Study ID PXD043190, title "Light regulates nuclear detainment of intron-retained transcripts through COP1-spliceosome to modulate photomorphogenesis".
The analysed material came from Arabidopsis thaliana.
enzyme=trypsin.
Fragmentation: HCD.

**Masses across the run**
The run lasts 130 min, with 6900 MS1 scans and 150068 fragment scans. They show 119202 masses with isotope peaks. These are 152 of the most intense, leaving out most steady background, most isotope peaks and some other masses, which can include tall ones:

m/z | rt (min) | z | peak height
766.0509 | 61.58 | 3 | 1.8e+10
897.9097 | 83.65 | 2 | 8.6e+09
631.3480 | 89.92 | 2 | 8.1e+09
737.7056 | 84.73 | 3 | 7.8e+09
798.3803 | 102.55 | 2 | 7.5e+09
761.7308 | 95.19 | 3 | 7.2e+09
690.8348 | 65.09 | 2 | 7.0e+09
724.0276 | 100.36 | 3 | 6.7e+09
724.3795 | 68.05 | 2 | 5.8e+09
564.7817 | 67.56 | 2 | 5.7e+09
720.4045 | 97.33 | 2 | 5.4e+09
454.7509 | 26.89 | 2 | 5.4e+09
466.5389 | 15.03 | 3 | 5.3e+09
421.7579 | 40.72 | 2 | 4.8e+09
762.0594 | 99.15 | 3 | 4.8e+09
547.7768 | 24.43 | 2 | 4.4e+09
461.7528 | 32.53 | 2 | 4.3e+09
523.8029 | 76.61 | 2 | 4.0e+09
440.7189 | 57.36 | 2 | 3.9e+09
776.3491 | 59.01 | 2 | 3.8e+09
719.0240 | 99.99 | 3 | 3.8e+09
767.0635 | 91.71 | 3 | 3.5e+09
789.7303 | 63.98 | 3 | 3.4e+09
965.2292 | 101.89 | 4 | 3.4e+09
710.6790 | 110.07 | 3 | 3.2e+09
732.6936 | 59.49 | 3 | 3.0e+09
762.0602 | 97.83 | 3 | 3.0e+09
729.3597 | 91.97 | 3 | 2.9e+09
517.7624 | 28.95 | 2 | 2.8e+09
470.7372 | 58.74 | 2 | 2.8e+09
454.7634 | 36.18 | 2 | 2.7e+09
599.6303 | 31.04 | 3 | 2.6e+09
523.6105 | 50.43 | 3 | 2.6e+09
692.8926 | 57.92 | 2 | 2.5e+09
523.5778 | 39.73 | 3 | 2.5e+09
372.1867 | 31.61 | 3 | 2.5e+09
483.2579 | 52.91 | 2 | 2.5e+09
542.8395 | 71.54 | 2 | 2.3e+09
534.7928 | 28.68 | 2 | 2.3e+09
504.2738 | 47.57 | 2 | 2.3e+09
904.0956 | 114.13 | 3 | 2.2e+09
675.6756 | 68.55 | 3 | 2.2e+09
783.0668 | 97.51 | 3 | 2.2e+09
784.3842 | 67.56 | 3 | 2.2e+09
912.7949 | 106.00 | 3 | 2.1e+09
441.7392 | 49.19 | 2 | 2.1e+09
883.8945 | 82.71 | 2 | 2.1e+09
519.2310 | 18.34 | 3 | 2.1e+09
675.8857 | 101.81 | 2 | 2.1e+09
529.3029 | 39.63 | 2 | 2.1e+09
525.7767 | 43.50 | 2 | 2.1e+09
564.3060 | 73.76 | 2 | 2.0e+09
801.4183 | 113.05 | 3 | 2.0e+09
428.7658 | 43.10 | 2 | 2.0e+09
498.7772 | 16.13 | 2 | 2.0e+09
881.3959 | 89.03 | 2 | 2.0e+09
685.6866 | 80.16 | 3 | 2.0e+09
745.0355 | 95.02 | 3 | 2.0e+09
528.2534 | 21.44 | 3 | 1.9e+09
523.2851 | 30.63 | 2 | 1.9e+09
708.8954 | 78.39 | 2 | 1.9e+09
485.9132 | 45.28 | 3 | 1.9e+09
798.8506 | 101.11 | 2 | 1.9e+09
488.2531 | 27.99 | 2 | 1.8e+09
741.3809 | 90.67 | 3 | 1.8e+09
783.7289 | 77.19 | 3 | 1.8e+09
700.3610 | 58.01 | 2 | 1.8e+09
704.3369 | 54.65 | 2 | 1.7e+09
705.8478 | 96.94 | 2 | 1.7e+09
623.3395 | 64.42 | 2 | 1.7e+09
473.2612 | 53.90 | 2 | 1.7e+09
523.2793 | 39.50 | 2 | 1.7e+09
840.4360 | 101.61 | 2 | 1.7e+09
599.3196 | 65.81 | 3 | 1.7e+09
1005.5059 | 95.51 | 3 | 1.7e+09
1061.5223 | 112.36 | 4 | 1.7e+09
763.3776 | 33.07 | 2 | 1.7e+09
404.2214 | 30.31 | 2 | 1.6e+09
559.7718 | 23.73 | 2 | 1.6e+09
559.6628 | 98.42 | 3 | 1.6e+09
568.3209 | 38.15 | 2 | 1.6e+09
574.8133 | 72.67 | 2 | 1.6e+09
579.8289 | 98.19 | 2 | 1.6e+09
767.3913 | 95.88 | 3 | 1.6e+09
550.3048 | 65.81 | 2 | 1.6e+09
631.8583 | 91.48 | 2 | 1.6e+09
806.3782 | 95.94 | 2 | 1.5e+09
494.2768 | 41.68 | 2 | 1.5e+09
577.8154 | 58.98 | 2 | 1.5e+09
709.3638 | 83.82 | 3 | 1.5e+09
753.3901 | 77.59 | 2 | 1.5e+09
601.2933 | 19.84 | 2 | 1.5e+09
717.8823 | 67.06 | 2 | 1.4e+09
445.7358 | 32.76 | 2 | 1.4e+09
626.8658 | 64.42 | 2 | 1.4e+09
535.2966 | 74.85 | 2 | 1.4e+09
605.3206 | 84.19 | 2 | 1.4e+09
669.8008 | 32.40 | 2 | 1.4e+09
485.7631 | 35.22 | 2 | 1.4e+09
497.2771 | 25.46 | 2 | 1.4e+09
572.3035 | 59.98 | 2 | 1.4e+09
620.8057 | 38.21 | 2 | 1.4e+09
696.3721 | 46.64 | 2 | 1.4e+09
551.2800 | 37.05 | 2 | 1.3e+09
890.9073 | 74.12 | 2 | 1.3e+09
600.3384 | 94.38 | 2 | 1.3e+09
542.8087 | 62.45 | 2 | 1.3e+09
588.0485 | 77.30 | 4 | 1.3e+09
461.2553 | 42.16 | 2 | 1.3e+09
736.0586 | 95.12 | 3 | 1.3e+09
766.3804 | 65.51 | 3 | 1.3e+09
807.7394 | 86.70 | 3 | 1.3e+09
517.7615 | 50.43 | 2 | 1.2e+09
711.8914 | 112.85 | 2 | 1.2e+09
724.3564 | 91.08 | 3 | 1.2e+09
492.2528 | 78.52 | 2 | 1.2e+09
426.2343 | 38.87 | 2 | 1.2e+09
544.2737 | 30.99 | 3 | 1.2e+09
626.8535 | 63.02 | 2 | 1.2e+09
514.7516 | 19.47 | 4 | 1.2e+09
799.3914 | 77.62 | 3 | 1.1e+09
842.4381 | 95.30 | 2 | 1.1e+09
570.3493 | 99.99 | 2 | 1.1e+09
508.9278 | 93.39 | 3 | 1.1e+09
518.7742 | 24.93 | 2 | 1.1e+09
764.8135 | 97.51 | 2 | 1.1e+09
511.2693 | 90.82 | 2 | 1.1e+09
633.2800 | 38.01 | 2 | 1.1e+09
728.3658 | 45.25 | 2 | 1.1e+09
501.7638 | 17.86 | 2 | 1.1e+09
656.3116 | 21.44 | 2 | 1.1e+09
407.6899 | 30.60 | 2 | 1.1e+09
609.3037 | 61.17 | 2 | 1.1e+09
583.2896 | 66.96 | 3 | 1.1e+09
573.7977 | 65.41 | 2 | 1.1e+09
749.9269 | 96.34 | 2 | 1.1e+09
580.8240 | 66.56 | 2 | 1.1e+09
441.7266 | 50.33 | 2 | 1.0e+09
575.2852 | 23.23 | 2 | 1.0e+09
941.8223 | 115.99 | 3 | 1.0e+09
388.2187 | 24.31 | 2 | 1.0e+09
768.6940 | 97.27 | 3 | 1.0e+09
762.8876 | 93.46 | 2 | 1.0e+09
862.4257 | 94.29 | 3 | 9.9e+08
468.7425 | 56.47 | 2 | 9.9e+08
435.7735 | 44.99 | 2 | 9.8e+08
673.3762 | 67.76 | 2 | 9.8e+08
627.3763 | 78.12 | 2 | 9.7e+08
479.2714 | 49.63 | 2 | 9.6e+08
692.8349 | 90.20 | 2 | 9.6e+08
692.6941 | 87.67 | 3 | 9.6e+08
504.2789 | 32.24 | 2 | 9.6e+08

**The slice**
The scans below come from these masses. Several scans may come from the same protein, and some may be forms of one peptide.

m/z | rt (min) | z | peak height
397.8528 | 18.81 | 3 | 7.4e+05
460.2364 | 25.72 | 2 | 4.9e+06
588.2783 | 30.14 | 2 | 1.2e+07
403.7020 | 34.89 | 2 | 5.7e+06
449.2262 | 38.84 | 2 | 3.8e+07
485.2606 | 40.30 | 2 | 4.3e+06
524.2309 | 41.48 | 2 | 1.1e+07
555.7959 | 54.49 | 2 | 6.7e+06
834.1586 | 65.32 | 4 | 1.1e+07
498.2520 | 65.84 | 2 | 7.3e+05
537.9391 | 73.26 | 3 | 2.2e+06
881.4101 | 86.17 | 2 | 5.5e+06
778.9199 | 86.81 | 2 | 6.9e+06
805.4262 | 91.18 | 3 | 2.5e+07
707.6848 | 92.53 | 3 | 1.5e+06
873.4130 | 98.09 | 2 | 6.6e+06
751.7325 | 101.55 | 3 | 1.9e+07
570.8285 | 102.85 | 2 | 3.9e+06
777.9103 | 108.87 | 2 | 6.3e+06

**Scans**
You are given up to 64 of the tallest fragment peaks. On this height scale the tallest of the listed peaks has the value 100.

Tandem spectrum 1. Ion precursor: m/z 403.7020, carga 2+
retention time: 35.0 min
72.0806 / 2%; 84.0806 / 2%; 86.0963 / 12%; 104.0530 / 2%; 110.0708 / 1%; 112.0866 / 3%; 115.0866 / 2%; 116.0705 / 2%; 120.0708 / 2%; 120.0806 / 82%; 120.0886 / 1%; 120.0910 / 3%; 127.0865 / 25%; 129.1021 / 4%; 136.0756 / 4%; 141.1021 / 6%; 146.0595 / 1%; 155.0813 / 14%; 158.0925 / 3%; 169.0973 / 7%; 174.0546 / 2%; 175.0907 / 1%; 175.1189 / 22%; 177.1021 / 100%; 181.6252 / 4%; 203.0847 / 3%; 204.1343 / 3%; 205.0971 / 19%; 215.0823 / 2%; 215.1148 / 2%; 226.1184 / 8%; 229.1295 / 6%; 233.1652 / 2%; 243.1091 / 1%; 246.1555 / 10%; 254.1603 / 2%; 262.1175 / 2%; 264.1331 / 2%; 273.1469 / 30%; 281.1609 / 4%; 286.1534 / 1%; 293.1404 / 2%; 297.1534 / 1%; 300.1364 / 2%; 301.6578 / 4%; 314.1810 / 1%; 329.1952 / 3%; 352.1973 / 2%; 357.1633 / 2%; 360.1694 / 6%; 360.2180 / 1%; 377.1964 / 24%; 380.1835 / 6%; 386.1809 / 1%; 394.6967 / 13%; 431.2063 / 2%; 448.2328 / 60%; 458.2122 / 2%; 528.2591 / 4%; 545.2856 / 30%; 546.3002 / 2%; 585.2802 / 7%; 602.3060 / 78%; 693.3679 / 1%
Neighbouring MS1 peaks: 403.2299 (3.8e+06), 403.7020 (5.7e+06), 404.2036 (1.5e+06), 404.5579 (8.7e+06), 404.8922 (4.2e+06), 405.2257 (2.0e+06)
First choice: GFGPAMAR
Match probability: 0.99
Fragment annotation: 175.1189: y1, 246.1555: y2, 377.1964: y3, 448.2328: y4, 545.2856: y5, 273.1469: y5(2+), 602.3060: y6, 301.6578: y6(2+), 205.0971: b2, 262.1175: b3, 158.0925: y1-NH3, 229.1295: y2-NH3, 360.1694: y3-NH3, 431.2063: y4-NH3, 528.2591: y5-NH3, 585.2802: y6-NH3, 293.1404: y6-NH3(2+), 177.1021: a2, 394.6967: precursor-H2O(2+), 127.0865: internal GP-CO, 141.1021: internal PA-CO, 155.0813: internal GP, 169.0973: internal PA, 175.0907: internal AM-CO, 203.0847: internal AM, 226.1184: internal GPA, 300.1364: internal PAM, 104.0530: imm. M, 112.0866: imm. R-NH3, 120.0806: imm. F

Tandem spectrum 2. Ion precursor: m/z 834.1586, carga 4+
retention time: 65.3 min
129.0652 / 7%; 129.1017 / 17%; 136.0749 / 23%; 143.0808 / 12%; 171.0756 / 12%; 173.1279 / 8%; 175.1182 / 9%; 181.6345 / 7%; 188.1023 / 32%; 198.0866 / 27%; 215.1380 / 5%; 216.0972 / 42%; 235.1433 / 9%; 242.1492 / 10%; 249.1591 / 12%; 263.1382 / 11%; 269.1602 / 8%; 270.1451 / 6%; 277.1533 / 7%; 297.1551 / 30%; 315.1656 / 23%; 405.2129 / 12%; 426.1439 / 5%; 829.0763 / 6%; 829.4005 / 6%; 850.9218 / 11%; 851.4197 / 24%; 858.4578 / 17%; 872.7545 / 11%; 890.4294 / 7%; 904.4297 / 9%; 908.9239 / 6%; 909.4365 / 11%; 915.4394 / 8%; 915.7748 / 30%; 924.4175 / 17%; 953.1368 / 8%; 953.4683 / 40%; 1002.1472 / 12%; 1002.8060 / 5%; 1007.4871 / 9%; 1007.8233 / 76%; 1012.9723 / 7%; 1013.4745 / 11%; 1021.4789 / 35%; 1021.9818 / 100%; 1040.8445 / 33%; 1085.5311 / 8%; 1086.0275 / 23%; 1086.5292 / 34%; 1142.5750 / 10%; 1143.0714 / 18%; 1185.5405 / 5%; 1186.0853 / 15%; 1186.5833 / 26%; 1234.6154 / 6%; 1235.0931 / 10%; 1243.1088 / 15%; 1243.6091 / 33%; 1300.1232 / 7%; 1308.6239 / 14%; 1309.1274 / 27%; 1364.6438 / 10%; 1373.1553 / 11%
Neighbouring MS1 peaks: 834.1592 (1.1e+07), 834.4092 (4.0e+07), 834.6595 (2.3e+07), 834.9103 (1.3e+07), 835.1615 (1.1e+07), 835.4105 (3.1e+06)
First choice: unidentified

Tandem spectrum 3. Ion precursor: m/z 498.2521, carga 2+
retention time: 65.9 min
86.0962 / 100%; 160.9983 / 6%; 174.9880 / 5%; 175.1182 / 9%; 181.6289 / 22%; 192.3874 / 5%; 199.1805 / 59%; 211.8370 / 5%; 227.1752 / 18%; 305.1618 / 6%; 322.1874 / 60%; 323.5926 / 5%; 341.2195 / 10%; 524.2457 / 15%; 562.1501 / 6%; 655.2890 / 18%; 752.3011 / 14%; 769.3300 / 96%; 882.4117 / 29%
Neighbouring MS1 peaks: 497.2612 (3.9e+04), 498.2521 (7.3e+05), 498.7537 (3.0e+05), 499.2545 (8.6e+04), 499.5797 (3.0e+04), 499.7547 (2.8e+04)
First choice: ILNMSDFR
Match probability: 0.98
Fragment annotation: 175.1182: y1, 322.1874: y2, 524.2457: y4, 655.2890: y5, 769.3300: y6, 882.4117: y7, 227.1752: b2, 341.2195: b3, 305.1618: y2-NH3, 752.3011: y6-NH3, 199.1805: a2, 86.0962: imm. L/I

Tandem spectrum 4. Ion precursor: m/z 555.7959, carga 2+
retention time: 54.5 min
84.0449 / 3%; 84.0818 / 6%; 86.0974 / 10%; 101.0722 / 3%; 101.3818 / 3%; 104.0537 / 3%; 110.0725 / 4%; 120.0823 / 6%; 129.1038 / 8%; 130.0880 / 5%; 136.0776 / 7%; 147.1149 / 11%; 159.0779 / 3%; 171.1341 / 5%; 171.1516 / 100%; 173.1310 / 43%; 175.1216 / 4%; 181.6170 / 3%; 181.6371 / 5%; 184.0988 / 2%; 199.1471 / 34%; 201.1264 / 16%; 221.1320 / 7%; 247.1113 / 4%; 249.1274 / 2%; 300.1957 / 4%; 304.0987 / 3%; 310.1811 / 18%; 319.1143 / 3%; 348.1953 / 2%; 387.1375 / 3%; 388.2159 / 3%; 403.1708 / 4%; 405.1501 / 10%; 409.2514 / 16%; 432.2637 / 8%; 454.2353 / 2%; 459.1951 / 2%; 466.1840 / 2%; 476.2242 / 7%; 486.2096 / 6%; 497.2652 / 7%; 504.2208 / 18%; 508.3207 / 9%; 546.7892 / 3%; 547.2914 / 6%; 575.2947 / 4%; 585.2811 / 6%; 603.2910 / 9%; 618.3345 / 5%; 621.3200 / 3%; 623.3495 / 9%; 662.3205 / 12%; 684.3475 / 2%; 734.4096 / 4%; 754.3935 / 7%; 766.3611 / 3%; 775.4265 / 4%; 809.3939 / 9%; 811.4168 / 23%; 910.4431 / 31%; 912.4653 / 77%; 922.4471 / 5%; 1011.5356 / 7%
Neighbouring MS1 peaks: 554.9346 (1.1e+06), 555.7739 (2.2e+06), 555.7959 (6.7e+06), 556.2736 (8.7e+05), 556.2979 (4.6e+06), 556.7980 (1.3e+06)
First choice: VVTGMDVVYK
Match probability: 0.99
Fragment annotation: 147.1149: y1, 310.1811: y2, 409.2514: y3, 508.3207: y4, 623.3495: y5, 754.3935: y6, 811.4168: y7, 912.4653: y8, 1011.5356: y9, 199.1471: b2, 300.1957: b3, 603.2910: b6, 129.1038: y1-H2O, 130.0880: y1-NH3, 497.2652: y9-H2O(2+), 585.2811: b6-H2O, 684.3475: b7-H2O, 171.1516: a2, 575.2947: a6, 547.2914: precursor-NH3(2+), 159.0779: internal TG, 304.0987: internal GMD, 403.1708: internal GMDV, 405.1501: internal TGMD, 84.0818: imm. K-NH3, 104.0537: imm. M, 136.0776: imm. Y
Another precursor seems to contribute: TVTFDDLGSR/2 at m/z 555.77, with 175.1216: y1, 201.1264: b2, 432.2637: y4, 662.3205: y6, 809.3939: y7, 910.4431: y8

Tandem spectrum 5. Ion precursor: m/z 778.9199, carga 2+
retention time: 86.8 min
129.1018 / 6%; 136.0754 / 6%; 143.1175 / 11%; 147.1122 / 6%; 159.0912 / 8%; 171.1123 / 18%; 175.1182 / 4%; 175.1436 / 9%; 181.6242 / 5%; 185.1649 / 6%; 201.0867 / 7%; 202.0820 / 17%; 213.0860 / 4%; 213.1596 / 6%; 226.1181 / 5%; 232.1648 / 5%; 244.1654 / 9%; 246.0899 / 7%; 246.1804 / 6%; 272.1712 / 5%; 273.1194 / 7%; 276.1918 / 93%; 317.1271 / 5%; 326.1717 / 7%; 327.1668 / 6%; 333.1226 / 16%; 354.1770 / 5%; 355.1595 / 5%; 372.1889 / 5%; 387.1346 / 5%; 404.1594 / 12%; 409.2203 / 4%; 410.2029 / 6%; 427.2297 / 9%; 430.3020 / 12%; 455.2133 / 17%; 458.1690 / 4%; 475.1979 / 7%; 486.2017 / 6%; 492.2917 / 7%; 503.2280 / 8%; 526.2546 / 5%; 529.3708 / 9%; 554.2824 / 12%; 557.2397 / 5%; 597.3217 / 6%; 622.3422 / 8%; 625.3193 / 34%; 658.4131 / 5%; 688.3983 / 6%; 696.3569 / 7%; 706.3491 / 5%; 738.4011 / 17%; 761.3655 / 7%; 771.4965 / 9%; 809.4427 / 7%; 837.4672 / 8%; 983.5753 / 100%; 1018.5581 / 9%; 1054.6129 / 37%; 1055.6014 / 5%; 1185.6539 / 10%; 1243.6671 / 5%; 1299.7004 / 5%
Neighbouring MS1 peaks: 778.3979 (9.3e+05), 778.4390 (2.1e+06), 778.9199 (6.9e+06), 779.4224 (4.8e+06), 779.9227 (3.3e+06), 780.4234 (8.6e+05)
First choice: VASNMAPDLEVAIVK
Match probability: 0.99
Fragment annotation: 147.1122: y1, 246.1804: y2, 430.3020: y4, 529.3708: y5, 658.4131: y6, 771.4965: y7, 983.5753: y9, 492.2917: y9(2+), 1054.6129: y10, 1185.6539: y11, 1299.7004: y12, 171.1123: b2, 372.1889: b4, 503.2280: b5, 129.1018: y1-H2O, 354.1770: b4-H2O, 355.1595: b4-NH3, 486.2017: b5-NH3, 557.2397: b6-NH3, 143.1175: a2, 273.1194: internal ASN, 317.1271: internal NMA, 326.1717: internal PDL, 333.1226: internal SNM, 404.1594: internal ASNM, 455.2133: internal PDLE, 554.2824: internal PDLEV, 625.3193: internal PDLEVA

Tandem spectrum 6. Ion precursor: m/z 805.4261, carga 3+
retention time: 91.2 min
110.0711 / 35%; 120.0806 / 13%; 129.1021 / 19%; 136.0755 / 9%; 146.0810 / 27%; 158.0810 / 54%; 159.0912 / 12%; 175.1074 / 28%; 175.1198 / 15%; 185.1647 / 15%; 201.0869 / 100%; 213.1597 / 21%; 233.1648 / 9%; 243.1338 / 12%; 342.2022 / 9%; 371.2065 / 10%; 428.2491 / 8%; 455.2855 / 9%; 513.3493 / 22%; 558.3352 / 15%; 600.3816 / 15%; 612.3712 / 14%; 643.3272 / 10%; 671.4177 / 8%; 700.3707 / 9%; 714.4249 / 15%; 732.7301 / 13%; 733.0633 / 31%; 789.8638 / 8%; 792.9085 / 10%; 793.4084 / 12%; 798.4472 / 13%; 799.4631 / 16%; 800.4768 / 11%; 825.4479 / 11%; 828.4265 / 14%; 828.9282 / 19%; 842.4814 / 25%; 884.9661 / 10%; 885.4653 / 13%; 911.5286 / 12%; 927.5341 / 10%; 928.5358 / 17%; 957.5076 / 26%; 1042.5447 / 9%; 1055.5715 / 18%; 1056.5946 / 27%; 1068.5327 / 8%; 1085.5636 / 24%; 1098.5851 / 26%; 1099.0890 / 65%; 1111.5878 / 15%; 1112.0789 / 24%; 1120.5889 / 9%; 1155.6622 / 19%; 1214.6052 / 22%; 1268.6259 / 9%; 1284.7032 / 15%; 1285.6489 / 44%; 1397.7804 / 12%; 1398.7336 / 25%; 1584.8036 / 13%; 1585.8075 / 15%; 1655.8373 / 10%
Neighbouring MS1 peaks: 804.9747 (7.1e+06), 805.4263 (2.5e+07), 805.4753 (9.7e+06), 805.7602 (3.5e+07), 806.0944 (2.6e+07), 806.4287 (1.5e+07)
First choice: no reliable match

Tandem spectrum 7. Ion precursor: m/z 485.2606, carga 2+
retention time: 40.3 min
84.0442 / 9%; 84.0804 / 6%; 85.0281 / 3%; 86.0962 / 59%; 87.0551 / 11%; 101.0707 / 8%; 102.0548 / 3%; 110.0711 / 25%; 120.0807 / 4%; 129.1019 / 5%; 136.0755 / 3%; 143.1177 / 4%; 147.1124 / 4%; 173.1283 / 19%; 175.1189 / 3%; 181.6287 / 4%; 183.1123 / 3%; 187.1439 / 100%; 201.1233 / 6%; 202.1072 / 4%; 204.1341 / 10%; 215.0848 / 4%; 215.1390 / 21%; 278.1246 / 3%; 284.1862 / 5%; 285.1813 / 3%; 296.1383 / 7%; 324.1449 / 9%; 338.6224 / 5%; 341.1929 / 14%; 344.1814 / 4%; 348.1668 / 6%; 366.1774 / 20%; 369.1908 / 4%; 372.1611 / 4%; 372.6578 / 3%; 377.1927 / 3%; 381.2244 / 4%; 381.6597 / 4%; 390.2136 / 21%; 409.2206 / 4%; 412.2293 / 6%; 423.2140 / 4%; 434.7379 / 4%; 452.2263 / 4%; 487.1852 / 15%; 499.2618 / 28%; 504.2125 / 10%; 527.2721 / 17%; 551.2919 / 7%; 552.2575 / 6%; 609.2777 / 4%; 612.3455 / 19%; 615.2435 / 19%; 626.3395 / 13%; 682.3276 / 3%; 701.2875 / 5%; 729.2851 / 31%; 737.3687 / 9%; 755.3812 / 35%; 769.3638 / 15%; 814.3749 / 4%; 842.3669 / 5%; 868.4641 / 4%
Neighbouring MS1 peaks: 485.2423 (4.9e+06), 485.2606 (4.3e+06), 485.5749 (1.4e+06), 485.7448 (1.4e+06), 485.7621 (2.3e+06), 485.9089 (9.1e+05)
First choice: TLEVHWGK
Match probability: 0.99
Fragment annotation: 147.1124: y1, 204.1341: y2, 390.2136: y3, 527.2721: y4, 626.3395: y5, 755.3812: y6, 868.4641: y7, 434.7379: y7(2+), 215.1390: b2, 344.1814: b3, 129.1019: y1-H2O, 737.3687: y6-H2O, 369.1908: y6-H2O(2+), 187.1439: a2, 324.1449: internal HW, 348.1668: internal EVH-H2O, 366.1774: internal EVH, 423.2140: internal VHW, 552.2575: internal EVHW, 84.0442: imm. E-H2O, 84.0804: imm. K-NH3, 86.0962: imm. L/I, 102.0548: imm. E, 110.0711: imm. H

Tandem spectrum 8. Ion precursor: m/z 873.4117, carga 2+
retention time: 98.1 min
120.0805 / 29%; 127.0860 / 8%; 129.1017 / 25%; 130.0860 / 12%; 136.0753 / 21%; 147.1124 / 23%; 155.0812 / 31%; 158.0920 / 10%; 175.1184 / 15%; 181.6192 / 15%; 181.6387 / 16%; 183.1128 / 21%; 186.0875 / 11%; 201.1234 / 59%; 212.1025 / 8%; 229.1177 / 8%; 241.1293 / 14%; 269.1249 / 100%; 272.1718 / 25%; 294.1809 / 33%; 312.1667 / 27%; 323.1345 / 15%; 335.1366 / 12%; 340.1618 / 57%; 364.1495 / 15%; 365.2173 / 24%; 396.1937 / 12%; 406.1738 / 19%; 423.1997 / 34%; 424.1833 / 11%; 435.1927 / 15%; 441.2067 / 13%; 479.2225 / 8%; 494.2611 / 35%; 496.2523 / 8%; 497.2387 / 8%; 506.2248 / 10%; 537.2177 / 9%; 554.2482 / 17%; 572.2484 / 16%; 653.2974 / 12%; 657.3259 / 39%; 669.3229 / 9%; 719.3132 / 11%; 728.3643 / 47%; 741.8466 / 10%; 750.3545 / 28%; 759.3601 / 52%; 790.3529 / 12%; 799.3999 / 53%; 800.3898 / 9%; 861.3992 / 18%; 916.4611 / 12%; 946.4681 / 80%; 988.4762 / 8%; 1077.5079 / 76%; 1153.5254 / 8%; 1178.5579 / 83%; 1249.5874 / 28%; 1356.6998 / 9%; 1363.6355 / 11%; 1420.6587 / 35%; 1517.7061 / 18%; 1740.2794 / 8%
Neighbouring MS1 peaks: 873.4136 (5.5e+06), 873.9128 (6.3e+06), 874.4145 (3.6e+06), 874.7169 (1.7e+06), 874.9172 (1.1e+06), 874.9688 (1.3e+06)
First choice: EVPGNATMFAAYEAFK
Match probability: 0.99
Fragment annotation: 147.1124: y1, 294.1809: y2, 365.2173: y3, 494.2611: y4, 657.3259: y5, 728.3643: y6, 799.3999: y7, 946.4681: y8, 1077.5079: y9, 1178.5579: y10, 1249.5874: y11, 1363.6355: y12, 1420.6587: y13, 1517.7061: y14, 759.3601: y14(2+), 229.1177: b2, 497.2387: b5, 669.3229: b7, 129.1017: y1-H2O, 130.0860: y1-NH3, 750.3545: y14-H2O(2+), 479.2225: b5-H2O, 201.1234: a2, 127.0860: internal PG-CO, 155.0812: internal PG, 158.0920: internal NA-CO, 186.0875: internal NA, 269.1249: internal PGN, 340.1618: internal PGNA, 364.1495: internal AYE, 441.2067: internal PGNAT, 572.2484: internal PGNATM, 120.0805: imm. F, 136.0753: imm. Y

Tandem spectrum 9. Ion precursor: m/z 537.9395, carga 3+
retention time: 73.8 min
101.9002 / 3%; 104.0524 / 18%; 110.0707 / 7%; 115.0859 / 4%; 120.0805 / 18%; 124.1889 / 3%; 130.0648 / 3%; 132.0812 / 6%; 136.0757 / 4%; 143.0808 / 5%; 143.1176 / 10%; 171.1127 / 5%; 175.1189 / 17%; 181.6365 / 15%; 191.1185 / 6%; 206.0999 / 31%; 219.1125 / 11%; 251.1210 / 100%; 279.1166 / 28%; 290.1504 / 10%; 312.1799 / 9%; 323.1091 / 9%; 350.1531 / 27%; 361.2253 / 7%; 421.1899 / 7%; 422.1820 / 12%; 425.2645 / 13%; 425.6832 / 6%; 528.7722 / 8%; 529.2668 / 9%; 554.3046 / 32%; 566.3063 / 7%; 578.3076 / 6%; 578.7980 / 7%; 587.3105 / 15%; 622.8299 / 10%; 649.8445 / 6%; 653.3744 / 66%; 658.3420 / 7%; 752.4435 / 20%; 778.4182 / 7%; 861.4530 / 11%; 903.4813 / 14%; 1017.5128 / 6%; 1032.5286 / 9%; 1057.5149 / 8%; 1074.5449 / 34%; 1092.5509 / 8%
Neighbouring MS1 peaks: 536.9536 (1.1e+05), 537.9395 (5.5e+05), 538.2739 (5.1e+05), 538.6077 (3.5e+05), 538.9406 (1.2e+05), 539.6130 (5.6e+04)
First choice: no peptide assigned

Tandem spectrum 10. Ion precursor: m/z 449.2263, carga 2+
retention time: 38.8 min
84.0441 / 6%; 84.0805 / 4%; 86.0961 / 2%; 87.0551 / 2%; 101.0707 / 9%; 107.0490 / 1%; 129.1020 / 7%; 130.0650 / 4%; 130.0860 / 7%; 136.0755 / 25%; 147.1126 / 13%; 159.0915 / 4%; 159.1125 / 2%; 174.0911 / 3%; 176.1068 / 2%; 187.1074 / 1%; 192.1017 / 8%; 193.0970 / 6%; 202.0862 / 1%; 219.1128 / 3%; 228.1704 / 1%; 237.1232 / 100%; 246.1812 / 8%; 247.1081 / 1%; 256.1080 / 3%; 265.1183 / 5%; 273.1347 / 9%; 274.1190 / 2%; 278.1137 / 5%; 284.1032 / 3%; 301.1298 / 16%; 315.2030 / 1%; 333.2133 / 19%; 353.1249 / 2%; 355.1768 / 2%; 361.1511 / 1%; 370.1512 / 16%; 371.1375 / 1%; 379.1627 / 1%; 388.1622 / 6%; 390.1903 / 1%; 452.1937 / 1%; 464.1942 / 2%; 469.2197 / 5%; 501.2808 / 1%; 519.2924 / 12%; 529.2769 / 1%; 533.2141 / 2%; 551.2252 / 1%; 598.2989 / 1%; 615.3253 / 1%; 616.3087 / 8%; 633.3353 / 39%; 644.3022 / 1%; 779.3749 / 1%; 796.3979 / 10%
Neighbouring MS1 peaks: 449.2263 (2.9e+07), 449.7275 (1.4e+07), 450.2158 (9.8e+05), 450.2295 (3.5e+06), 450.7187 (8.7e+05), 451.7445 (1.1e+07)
First choice: TYNWSVK
Match probability: 0.99
Fragment annotation: 147.1126: y1, 246.1812: y2, 333.2133: y3, 519.2924: y4, 633.3353: y5, 796.3979: y6, 265.1183: b2, 379.1627: b3, 129.1020: y1-H2O, 130.0860: y1-NH3, 228.1704: y2-H2O, 315.2030: y3-H2O, 501.2808: y4-H2O, 615.3253: y5-H2O, 616.3087: y5-NH3, 779.3749: y6-NH3, 390.1903: y6-NH3(2+), 247.1081: b2-H2O, 361.1511: b3-H2O, 237.1232: a2, 159.1125: internal SV-CO, 187.1074: internal SV, 256.1080: internal WS-H2O, 273.1347: internal NW-CO, 274.1190: internal WS, 278.1137: internal YN, 301.1298: internal NW, 370.1512: internal NWS-H2O, 388.1622: internal NWS, 464.1942: internal YNW, 551.2252: internal YNWS, 84.0805: imm. K-NH3, 87.0551: imm. N, 136.0755: imm. Y, 159.0915: imm. W

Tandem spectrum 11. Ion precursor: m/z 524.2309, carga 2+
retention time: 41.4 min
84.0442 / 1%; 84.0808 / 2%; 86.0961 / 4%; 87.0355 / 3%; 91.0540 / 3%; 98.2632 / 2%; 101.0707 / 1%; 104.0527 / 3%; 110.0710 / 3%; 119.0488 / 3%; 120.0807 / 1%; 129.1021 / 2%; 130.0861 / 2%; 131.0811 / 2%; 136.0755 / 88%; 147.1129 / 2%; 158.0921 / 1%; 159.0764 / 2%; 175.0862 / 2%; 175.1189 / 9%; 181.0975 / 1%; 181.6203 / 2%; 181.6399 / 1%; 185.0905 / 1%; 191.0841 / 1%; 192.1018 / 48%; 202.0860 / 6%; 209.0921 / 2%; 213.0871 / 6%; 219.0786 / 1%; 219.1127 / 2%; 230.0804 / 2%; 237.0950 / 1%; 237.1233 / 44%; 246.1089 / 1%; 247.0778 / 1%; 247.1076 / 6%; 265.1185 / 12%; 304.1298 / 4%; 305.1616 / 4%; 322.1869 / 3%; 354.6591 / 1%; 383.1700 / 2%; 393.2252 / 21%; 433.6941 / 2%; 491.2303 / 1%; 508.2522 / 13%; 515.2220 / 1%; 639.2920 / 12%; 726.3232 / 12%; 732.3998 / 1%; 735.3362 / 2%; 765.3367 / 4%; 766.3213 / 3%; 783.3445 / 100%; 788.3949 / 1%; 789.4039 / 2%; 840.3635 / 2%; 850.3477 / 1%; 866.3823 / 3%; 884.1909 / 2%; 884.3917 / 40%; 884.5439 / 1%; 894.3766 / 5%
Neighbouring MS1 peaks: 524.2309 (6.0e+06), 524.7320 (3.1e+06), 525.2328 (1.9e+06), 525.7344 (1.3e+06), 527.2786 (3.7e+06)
First choice: YTGSMDAFR
Match probability: 0.99
Fragment annotation: 175.1189: y1, 322.1869: y2, 393.2252: y3, 508.2522: y4, 639.2920: y5, 726.3232: y6, 783.3445: y7, 884.3917: y8, 265.1185: b2, 158.0921: y1-NH3, 305.1616: y2-NH3, 354.6591: y6-H2O(2+), 765.3367: y7-H2O, 766.3213: y7-NH3, 383.1700: y7-H2O(2+), 866.3823: y8-H2O, 433.6941: y8-H2O(2+), 247.1076: b2-H2O, 304.1298: b3-H2O, 237.1233: a2, 515.2220: precursor-H2O(2+), 131.0811: internal TG-CO, 159.0764: internal TG, 191.0841: internal SM-CO, 219.0786: internal SM, 219.1127: internal AF, 246.1089: internal TGS, 104.0527: imm. M, 120.0807: imm. F, 136.0755: imm. Y

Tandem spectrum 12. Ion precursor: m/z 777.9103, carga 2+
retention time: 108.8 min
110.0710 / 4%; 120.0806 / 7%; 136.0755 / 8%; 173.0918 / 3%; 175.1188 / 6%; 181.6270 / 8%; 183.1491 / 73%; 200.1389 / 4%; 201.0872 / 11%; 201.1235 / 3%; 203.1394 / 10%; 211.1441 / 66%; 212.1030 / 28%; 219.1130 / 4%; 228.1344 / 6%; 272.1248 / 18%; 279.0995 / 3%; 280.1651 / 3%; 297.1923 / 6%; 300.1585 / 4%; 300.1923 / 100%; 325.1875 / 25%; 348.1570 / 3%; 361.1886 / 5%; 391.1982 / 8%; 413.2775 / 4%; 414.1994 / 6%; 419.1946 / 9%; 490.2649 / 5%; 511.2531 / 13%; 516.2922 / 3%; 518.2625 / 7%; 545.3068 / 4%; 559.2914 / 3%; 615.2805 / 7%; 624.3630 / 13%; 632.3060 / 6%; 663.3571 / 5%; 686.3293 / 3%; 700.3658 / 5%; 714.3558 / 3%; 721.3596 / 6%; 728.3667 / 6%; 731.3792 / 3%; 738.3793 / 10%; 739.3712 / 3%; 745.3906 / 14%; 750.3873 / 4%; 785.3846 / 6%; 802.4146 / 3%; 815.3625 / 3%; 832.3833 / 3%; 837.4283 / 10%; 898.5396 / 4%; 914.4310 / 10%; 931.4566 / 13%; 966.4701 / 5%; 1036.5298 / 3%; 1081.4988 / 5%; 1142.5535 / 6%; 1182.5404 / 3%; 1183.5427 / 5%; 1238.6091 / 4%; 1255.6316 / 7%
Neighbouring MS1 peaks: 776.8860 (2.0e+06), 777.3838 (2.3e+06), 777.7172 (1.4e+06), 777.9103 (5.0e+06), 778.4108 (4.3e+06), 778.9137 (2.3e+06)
First choice: AEAFVNLGEPNIPIA
Match probability: 0.99
Fragment annotation: 203.1394: y2, 300.1923: y3, 413.2775: y4, 201.0872: b2, 272.1248: b3, 419.1946: b4, 518.2625: b5, 632.3060: b6, 745.3906: b7, 802.4146: b8, 931.4566: b9, 1142.5535: b11, 1255.6316: b12, 615.2805: b6-NH3, 728.3667: b7-NH3, 785.3846: b8-NH3, 914.4310: b9-NH3, 1238.6091: b12-NH3, 173.0918: a2, 391.1982: a4, 490.2649: a5, 183.1491: internal IP-CO, 200.1389: internal NL-CO, 211.1441: internal IP, 212.1030: internal PN, 219.1130: internal AF, 228.1344: internal NL, 300.1585: internal LGE, 325.1875: internal PNI, 348.1570: internal EAF, 361.1886: internal FVN, 414.1994: internal NLGE, 120.0806: imm. F
Another precursor seems to contribute: GAM[+15.9949]GILLVYDVTDESSFNNIR/3 at m/z 777.38, with 175.1188: y1, 516.2922: y4, 559.2914: b6, 663.3571: y5, 750.3873: y6, 837.4283: y7, 966.4701: y8, 1081.4988: y9, 1182.5404: y10

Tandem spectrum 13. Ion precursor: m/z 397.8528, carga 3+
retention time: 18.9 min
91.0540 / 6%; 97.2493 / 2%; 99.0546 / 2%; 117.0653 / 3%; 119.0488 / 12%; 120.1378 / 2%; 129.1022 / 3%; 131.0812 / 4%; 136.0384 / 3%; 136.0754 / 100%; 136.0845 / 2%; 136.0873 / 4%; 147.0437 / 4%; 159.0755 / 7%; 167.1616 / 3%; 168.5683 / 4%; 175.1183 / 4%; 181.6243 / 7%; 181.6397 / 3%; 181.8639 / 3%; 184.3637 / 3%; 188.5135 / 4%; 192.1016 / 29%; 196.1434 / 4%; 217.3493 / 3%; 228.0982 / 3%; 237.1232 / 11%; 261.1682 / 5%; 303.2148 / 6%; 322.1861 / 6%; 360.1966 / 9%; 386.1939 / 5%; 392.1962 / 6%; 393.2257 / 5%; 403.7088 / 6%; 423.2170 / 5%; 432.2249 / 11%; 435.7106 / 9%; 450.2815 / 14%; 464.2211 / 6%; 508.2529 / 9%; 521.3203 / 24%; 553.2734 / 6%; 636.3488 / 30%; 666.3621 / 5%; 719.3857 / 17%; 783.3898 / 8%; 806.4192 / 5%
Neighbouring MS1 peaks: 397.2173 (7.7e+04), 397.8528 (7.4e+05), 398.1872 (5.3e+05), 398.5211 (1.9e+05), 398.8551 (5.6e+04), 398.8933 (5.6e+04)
First choice: YTGSM[+15.9949]DAFRK
Match probability: 0.99
Fragment annotation: 303.2148: y2, 450.2815: y3, 521.3203: y4, 261.1682: y4(2+), 636.3488: y5, 783.3898: y6, 392.1962: y6(2+), 435.7106: y7(2+), 464.2211: y8(2+), 129.1022: y1-H2O, 719.3857: y6-CH4SO, 360.1966: y6-CH4SO(2+), 806.4192: y7-CH4SO, 432.2249: y8-CH4SO(2+), 237.1232: a2, 131.0812: internal TG-CO, 159.0755: internal TG, 136.0754: imm. Y

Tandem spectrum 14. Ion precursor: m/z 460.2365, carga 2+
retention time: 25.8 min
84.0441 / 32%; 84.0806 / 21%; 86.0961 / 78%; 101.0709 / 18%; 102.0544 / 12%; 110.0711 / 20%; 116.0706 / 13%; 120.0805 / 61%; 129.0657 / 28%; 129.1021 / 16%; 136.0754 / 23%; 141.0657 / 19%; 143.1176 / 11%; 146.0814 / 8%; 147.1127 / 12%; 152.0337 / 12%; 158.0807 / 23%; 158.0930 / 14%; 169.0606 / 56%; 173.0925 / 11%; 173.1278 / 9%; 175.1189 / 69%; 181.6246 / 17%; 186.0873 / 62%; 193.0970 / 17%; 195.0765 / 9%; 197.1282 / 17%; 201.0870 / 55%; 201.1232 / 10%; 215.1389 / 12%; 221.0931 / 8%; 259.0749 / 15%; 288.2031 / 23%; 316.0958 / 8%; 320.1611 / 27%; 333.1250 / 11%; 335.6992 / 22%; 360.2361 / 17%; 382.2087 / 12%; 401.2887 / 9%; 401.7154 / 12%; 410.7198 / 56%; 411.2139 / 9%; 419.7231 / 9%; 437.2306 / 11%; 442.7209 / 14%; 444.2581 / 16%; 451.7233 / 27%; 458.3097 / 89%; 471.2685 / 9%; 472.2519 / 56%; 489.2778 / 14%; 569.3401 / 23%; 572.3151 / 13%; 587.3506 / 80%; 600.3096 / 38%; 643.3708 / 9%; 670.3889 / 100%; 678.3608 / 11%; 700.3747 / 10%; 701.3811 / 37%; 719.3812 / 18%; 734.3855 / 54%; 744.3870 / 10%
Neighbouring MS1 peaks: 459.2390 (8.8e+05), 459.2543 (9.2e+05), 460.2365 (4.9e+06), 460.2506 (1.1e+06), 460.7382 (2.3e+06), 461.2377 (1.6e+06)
First choice: GQM[+15.9949]EGLLR
Match probability: 0.99
Fragment annotation: 175.1189: y1, 288.2031: y2, 401.2887: y3, 458.3097: y4, 587.3506: y5, 734.3855: y6, 186.0873: b2, 333.1250: b3, 569.3401: y5-H2O, 670.3889: y6-CH4SO, 169.0606: b2-NH3, 316.0958: b3-NH3, 158.0930: a2, 451.7233: precursor-NH3(2+), 84.0441: imm. E-H2O, 86.0961: imm. L/I, 101.0709: imm. Q, 102.0544: imm. E

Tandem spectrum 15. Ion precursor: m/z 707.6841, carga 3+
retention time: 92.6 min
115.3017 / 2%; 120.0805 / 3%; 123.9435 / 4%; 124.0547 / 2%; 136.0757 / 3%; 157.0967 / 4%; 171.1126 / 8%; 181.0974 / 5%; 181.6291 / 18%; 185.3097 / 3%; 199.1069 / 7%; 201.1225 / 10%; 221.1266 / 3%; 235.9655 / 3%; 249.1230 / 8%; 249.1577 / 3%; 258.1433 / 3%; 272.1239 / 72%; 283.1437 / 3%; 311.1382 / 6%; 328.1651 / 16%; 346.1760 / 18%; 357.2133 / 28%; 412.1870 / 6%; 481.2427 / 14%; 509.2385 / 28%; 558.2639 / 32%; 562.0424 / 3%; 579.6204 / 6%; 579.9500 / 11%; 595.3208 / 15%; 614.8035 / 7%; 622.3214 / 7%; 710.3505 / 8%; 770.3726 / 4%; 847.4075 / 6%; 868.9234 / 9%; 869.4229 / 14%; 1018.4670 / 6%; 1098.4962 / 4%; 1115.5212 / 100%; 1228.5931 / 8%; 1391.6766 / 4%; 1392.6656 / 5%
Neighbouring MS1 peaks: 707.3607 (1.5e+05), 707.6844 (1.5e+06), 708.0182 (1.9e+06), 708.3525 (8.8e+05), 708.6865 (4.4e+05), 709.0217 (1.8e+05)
First choice: VGDIPTFYIPGNHDIGYSR
Match probability: 0.99
Fragment annotation: 595.3208: y5, 710.3505: y6, 847.4075: y7, 1018.4670: y9, 1115.5212: y10, 558.2639: y10(2+), 1228.5931: y11, 614.8035: y11(2+), 1391.6766: y12, 868.9234: y15(2+), 157.0967: b2, 272.1239: b3, 1098.4962: y10-NH3, 171.1126: internal IG, 181.0974: internal PT-H2O, 199.1069: internal PT, 221.1266: internal TF-CO, 249.1230: internal TF, 283.1437: internal FY-CO, 311.1382: internal FY, 328.1651: internal PTF-H2O, 346.1760: internal PTF, 412.1870: internal TFY, 509.2385: internal PTFY, 622.3214: internal PTFYI, 120.0805: imm. F, 136.0757: imm. Y, 869.4229: y15(2+)+i

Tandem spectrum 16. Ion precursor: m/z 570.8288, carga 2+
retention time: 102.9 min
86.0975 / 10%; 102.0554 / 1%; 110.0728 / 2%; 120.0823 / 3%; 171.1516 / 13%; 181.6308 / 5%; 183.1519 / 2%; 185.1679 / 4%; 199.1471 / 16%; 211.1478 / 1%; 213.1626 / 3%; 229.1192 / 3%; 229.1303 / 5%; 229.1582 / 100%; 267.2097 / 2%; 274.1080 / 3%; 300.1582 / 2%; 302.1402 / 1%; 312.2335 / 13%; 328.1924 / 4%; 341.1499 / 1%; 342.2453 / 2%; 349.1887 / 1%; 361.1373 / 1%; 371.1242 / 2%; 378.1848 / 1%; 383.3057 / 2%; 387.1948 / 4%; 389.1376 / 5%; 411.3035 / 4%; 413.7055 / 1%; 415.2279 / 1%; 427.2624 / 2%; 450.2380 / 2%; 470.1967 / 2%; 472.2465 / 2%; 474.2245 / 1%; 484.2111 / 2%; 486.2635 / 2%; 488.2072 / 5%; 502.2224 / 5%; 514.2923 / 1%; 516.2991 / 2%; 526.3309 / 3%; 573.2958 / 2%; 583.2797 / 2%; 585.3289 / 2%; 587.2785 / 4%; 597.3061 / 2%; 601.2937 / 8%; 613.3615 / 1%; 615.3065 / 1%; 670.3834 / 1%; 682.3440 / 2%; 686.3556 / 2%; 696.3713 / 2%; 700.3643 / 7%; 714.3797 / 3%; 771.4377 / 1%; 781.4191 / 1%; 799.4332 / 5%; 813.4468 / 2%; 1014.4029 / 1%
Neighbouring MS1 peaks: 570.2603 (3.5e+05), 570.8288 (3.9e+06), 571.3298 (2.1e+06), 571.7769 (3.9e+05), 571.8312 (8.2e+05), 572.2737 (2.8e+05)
First choice: VVIVDSGELPL
Match probability: 0.99
Fragment annotation: 229.1582: y2, 342.2453: y3, 199.1471: b2, 312.2335: b3, 411.3035: b4, 526.3309: b5, 613.3615: b6, 670.3834: b7, 799.4332: b8, 211.1478: y2-H2O, 781.4191: b8-H2O, 171.1516: a2, 383.3057: a4, 771.4377: a8, 185.1679: internal VI-CO, 213.1626: internal VI, 274.1080: internal SGE, 300.1582: internal GEL, 302.1402: internal VDS, 328.1924: internal IVD, 387.1948: internal SGEL, 389.1376: internal DSGE, 415.2279: internal IVDS, 427.2624: internal VIVD, 86.0975: imm. L/I, 102.0554: imm. E

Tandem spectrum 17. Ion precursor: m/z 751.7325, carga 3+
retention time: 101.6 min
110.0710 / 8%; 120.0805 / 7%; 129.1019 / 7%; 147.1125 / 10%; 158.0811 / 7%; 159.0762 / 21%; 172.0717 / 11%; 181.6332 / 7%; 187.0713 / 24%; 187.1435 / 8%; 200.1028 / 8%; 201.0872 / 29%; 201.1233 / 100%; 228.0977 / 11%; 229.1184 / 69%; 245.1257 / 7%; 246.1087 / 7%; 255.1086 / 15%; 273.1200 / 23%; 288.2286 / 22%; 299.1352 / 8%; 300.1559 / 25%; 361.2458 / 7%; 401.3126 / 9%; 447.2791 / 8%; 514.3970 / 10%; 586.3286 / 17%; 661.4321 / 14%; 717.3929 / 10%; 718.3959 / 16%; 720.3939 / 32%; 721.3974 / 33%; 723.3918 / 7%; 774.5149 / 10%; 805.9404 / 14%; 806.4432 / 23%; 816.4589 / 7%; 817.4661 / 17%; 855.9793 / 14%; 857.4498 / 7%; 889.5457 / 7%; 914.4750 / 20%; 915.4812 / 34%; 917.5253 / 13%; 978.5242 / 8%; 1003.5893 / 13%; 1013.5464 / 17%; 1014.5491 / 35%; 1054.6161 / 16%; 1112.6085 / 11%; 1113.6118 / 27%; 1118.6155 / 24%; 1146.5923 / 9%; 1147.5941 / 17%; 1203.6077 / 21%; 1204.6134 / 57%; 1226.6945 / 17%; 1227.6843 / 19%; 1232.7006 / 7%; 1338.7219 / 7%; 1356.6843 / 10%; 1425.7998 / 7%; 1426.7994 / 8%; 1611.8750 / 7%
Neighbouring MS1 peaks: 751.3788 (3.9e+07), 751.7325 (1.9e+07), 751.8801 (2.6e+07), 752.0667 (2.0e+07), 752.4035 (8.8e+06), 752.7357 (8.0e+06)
First choice: DLASGTVGGAAQLVVGHPFDTIK
Match probability: 0.90
Fragment annotation: 147.1125: y1, 361.2458: y3, 720.3939: y6, 857.4498: y7, 914.4750: y8, 1013.5464: y9, 1112.6085: y10, 229.1184: b2, 300.1559: b3, 129.1019: y1-H2O, 201.1233: a2, 200.1028: internal GAA, 228.0977: internal SGT-H2O, 246.1087: internal SGT, 110.0710: imm. H, 120.0805: imm. F

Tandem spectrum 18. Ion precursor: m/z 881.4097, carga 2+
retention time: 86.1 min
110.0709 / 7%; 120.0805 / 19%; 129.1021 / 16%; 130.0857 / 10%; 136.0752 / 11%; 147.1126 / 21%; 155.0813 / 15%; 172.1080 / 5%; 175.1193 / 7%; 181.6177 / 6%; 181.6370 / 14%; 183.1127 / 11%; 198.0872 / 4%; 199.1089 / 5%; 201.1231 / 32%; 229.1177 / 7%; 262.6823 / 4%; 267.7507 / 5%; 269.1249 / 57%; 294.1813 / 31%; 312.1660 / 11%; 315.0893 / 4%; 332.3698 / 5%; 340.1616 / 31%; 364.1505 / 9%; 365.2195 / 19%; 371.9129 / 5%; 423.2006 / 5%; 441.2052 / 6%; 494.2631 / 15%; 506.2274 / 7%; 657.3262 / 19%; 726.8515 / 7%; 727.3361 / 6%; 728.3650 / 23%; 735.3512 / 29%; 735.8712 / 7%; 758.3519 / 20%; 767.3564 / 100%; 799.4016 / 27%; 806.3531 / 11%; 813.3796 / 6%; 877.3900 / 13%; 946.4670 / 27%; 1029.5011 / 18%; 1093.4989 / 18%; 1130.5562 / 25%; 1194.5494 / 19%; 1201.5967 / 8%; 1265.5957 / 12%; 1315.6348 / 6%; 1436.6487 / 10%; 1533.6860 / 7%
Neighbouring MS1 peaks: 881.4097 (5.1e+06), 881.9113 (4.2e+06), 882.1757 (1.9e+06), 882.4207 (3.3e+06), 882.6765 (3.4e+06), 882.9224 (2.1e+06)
Relative to scan 8, the neutral mass is about 16.00 Da heavier. The peaks in common include scan 8's y1, y2, y3, y4, y5, y6, y7 and y8. Shifted by that mass: that scan's y9 to 1093.4989, y10 to 1194.5494, y11 to 1265.5957, y13 to 1436.6487, y14 to 1533.6860.
First choice: EVPGNATM[+15.9949]FAAYEAFK
Match probability: 0.99
Fragment annotation: 147.1126: y1, 294.1813: y2, 365.2195: y3, 494.2631: y4, 657.3262: y5, 728.3650: y6, 799.4016: y7, 946.4670: y8, 1093.4989: y9, 1194.5494: y10, 1265.5957: y11, 1436.6487: y13, 1533.6860: y14, 767.3564: y14(2+), 229.1177: b2, 129.1021: y1-H2O, 130.0857: y1-NH3, 1029.5011: y9-CH4SO, 1130.5562: y10-CH4SO, 1201.5967: y11-CH4SO, 1315.6348: y12-CH4SO, 758.3519: y14-H2O(2+), 201.1231: a2, 155.0813: internal PG, 269.1249: internal PGN, 340.1616: internal PGNA, 364.1505: internal AYE, 120.0805: imm. F, 136.0752: imm. Y

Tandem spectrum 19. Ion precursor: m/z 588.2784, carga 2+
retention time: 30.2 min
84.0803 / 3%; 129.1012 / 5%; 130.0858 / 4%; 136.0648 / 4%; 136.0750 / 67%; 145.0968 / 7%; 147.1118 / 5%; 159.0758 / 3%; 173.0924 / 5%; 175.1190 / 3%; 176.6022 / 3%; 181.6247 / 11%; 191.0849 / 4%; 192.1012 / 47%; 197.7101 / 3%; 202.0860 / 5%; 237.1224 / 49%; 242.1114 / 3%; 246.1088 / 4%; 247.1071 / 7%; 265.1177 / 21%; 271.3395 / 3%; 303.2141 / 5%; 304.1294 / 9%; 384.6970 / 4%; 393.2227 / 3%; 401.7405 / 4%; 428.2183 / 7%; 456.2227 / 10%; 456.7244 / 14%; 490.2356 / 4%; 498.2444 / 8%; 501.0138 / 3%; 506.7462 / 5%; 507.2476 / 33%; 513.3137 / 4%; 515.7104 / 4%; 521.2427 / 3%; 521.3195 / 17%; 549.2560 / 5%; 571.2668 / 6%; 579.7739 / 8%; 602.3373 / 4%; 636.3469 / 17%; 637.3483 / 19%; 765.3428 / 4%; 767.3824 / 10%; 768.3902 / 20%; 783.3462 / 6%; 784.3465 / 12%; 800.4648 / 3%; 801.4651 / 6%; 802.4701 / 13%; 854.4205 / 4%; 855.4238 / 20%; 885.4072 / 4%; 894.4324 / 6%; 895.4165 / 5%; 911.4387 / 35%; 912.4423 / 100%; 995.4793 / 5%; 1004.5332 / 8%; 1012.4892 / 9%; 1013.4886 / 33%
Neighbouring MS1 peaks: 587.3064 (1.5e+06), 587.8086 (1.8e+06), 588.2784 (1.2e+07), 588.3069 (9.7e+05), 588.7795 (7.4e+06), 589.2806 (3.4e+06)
Compared with scan 13, this peptide measures about 15.99 Da lighter. Shared peaks include scan 13's y2, y4 and y5. Moved by the same mass, divided by the ion's charge: scan 13's y6 to 767.3824, y8(2+) to 456.2227.
First choice: YTGSMDAFRK
Match probability: 0.99
Fragment annotation: 147.1118: y1, 303.2141: y2, 521.3195: y4, 636.3469: y5, 767.3824: y6, 854.4205: y7, 911.4387: y8, 456.2227: y8(2+), 1012.4892: y9, 506.7462: y9(2+), 265.1177: b2, 129.1012: y1-H2O, 130.0858: y1-NH3, 247.1071: b2-H2O, 304.1294: b3-H2O, 237.1224: a2, 579.7739: precursor-NH3(2+), 246.1088: internal TGS, 84.0803: imm. K-NH3, 136.0750: imm. Y

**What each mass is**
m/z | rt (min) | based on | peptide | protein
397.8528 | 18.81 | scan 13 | YTGSM[+15.9949]DAFRK | BOU
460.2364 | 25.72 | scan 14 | GQM[+15.9949]EGLLR | BOU
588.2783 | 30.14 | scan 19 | YTGSMDAFRK | BOU
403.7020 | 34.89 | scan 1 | GFGPAMAR | BOU
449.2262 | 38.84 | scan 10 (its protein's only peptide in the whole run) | TYNWSVK | RPL37A (or a close relative) (rests on one peptide)
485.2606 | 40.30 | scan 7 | TLEVHWGK | FSD3
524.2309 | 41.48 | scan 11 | YTGSMDAFR | BOU
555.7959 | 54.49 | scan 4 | VVTGMDVVYK | CYP20-1
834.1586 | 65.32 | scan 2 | unlabelled | -
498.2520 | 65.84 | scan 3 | ILNMSDFR | At4g32285 (or a close relative)
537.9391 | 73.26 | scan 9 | unlabelled | -
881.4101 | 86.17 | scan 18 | EVPGNATM[+15.9949]FAAYEAFK | BOU
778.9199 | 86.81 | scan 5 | VASNMAPDLEVAIVK | At4g32285 (or a close relative)
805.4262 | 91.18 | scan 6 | unlabelled | -
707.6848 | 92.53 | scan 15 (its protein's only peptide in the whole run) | VGDIPTFYIPGNHDIGYSR | Calcineurin-like metallo-phosphoesterase superfamily protein (A8MQN4) (rests on one peptide)
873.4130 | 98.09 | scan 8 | EVPGNATMFAAYEAFK | BOU
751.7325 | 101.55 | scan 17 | DLASGTVGGAAQLVVGHPFDTIK | BOU
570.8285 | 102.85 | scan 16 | VVIVDSGELPL | CYP20-1
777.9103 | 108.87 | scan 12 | AEAFVNLGEPNIPIA | FSD3

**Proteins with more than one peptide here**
- Scans 1, 8, 11, 13, 14, 17, 18 and 19: 6 peptides of Mitochondrial carnitine/acylcarnitine carrier-like protein (BOU, Q93XM7). These scans cover residues 7-29, 88-95, 184-199, 251-260 and 273-280 of its 300 residues.
- Scans 3 and 5: 2 peptides of Probable clathrin assembly protein At4g32285 (At4g32285, Q8S9J8). These scans cover residues 23-37 and 117-124 of its 635 residues. Each could also come from a close relative.
- Scans 4 and 16: 2 peptides of Peptidyl-prolyl cis-trans isomerase CYP20-1 (CYP20-1, Q9SP02). These scans cover residues 170-179 and 194-204 of its 204 residues.
- Scans 7 and 12: 2 peptides of Superoxide dismutase [Fe] 3, chloroplastic (FSD3, Q9FMX0). These scans cover residues 70-77 and 249-263 of its 263 residues.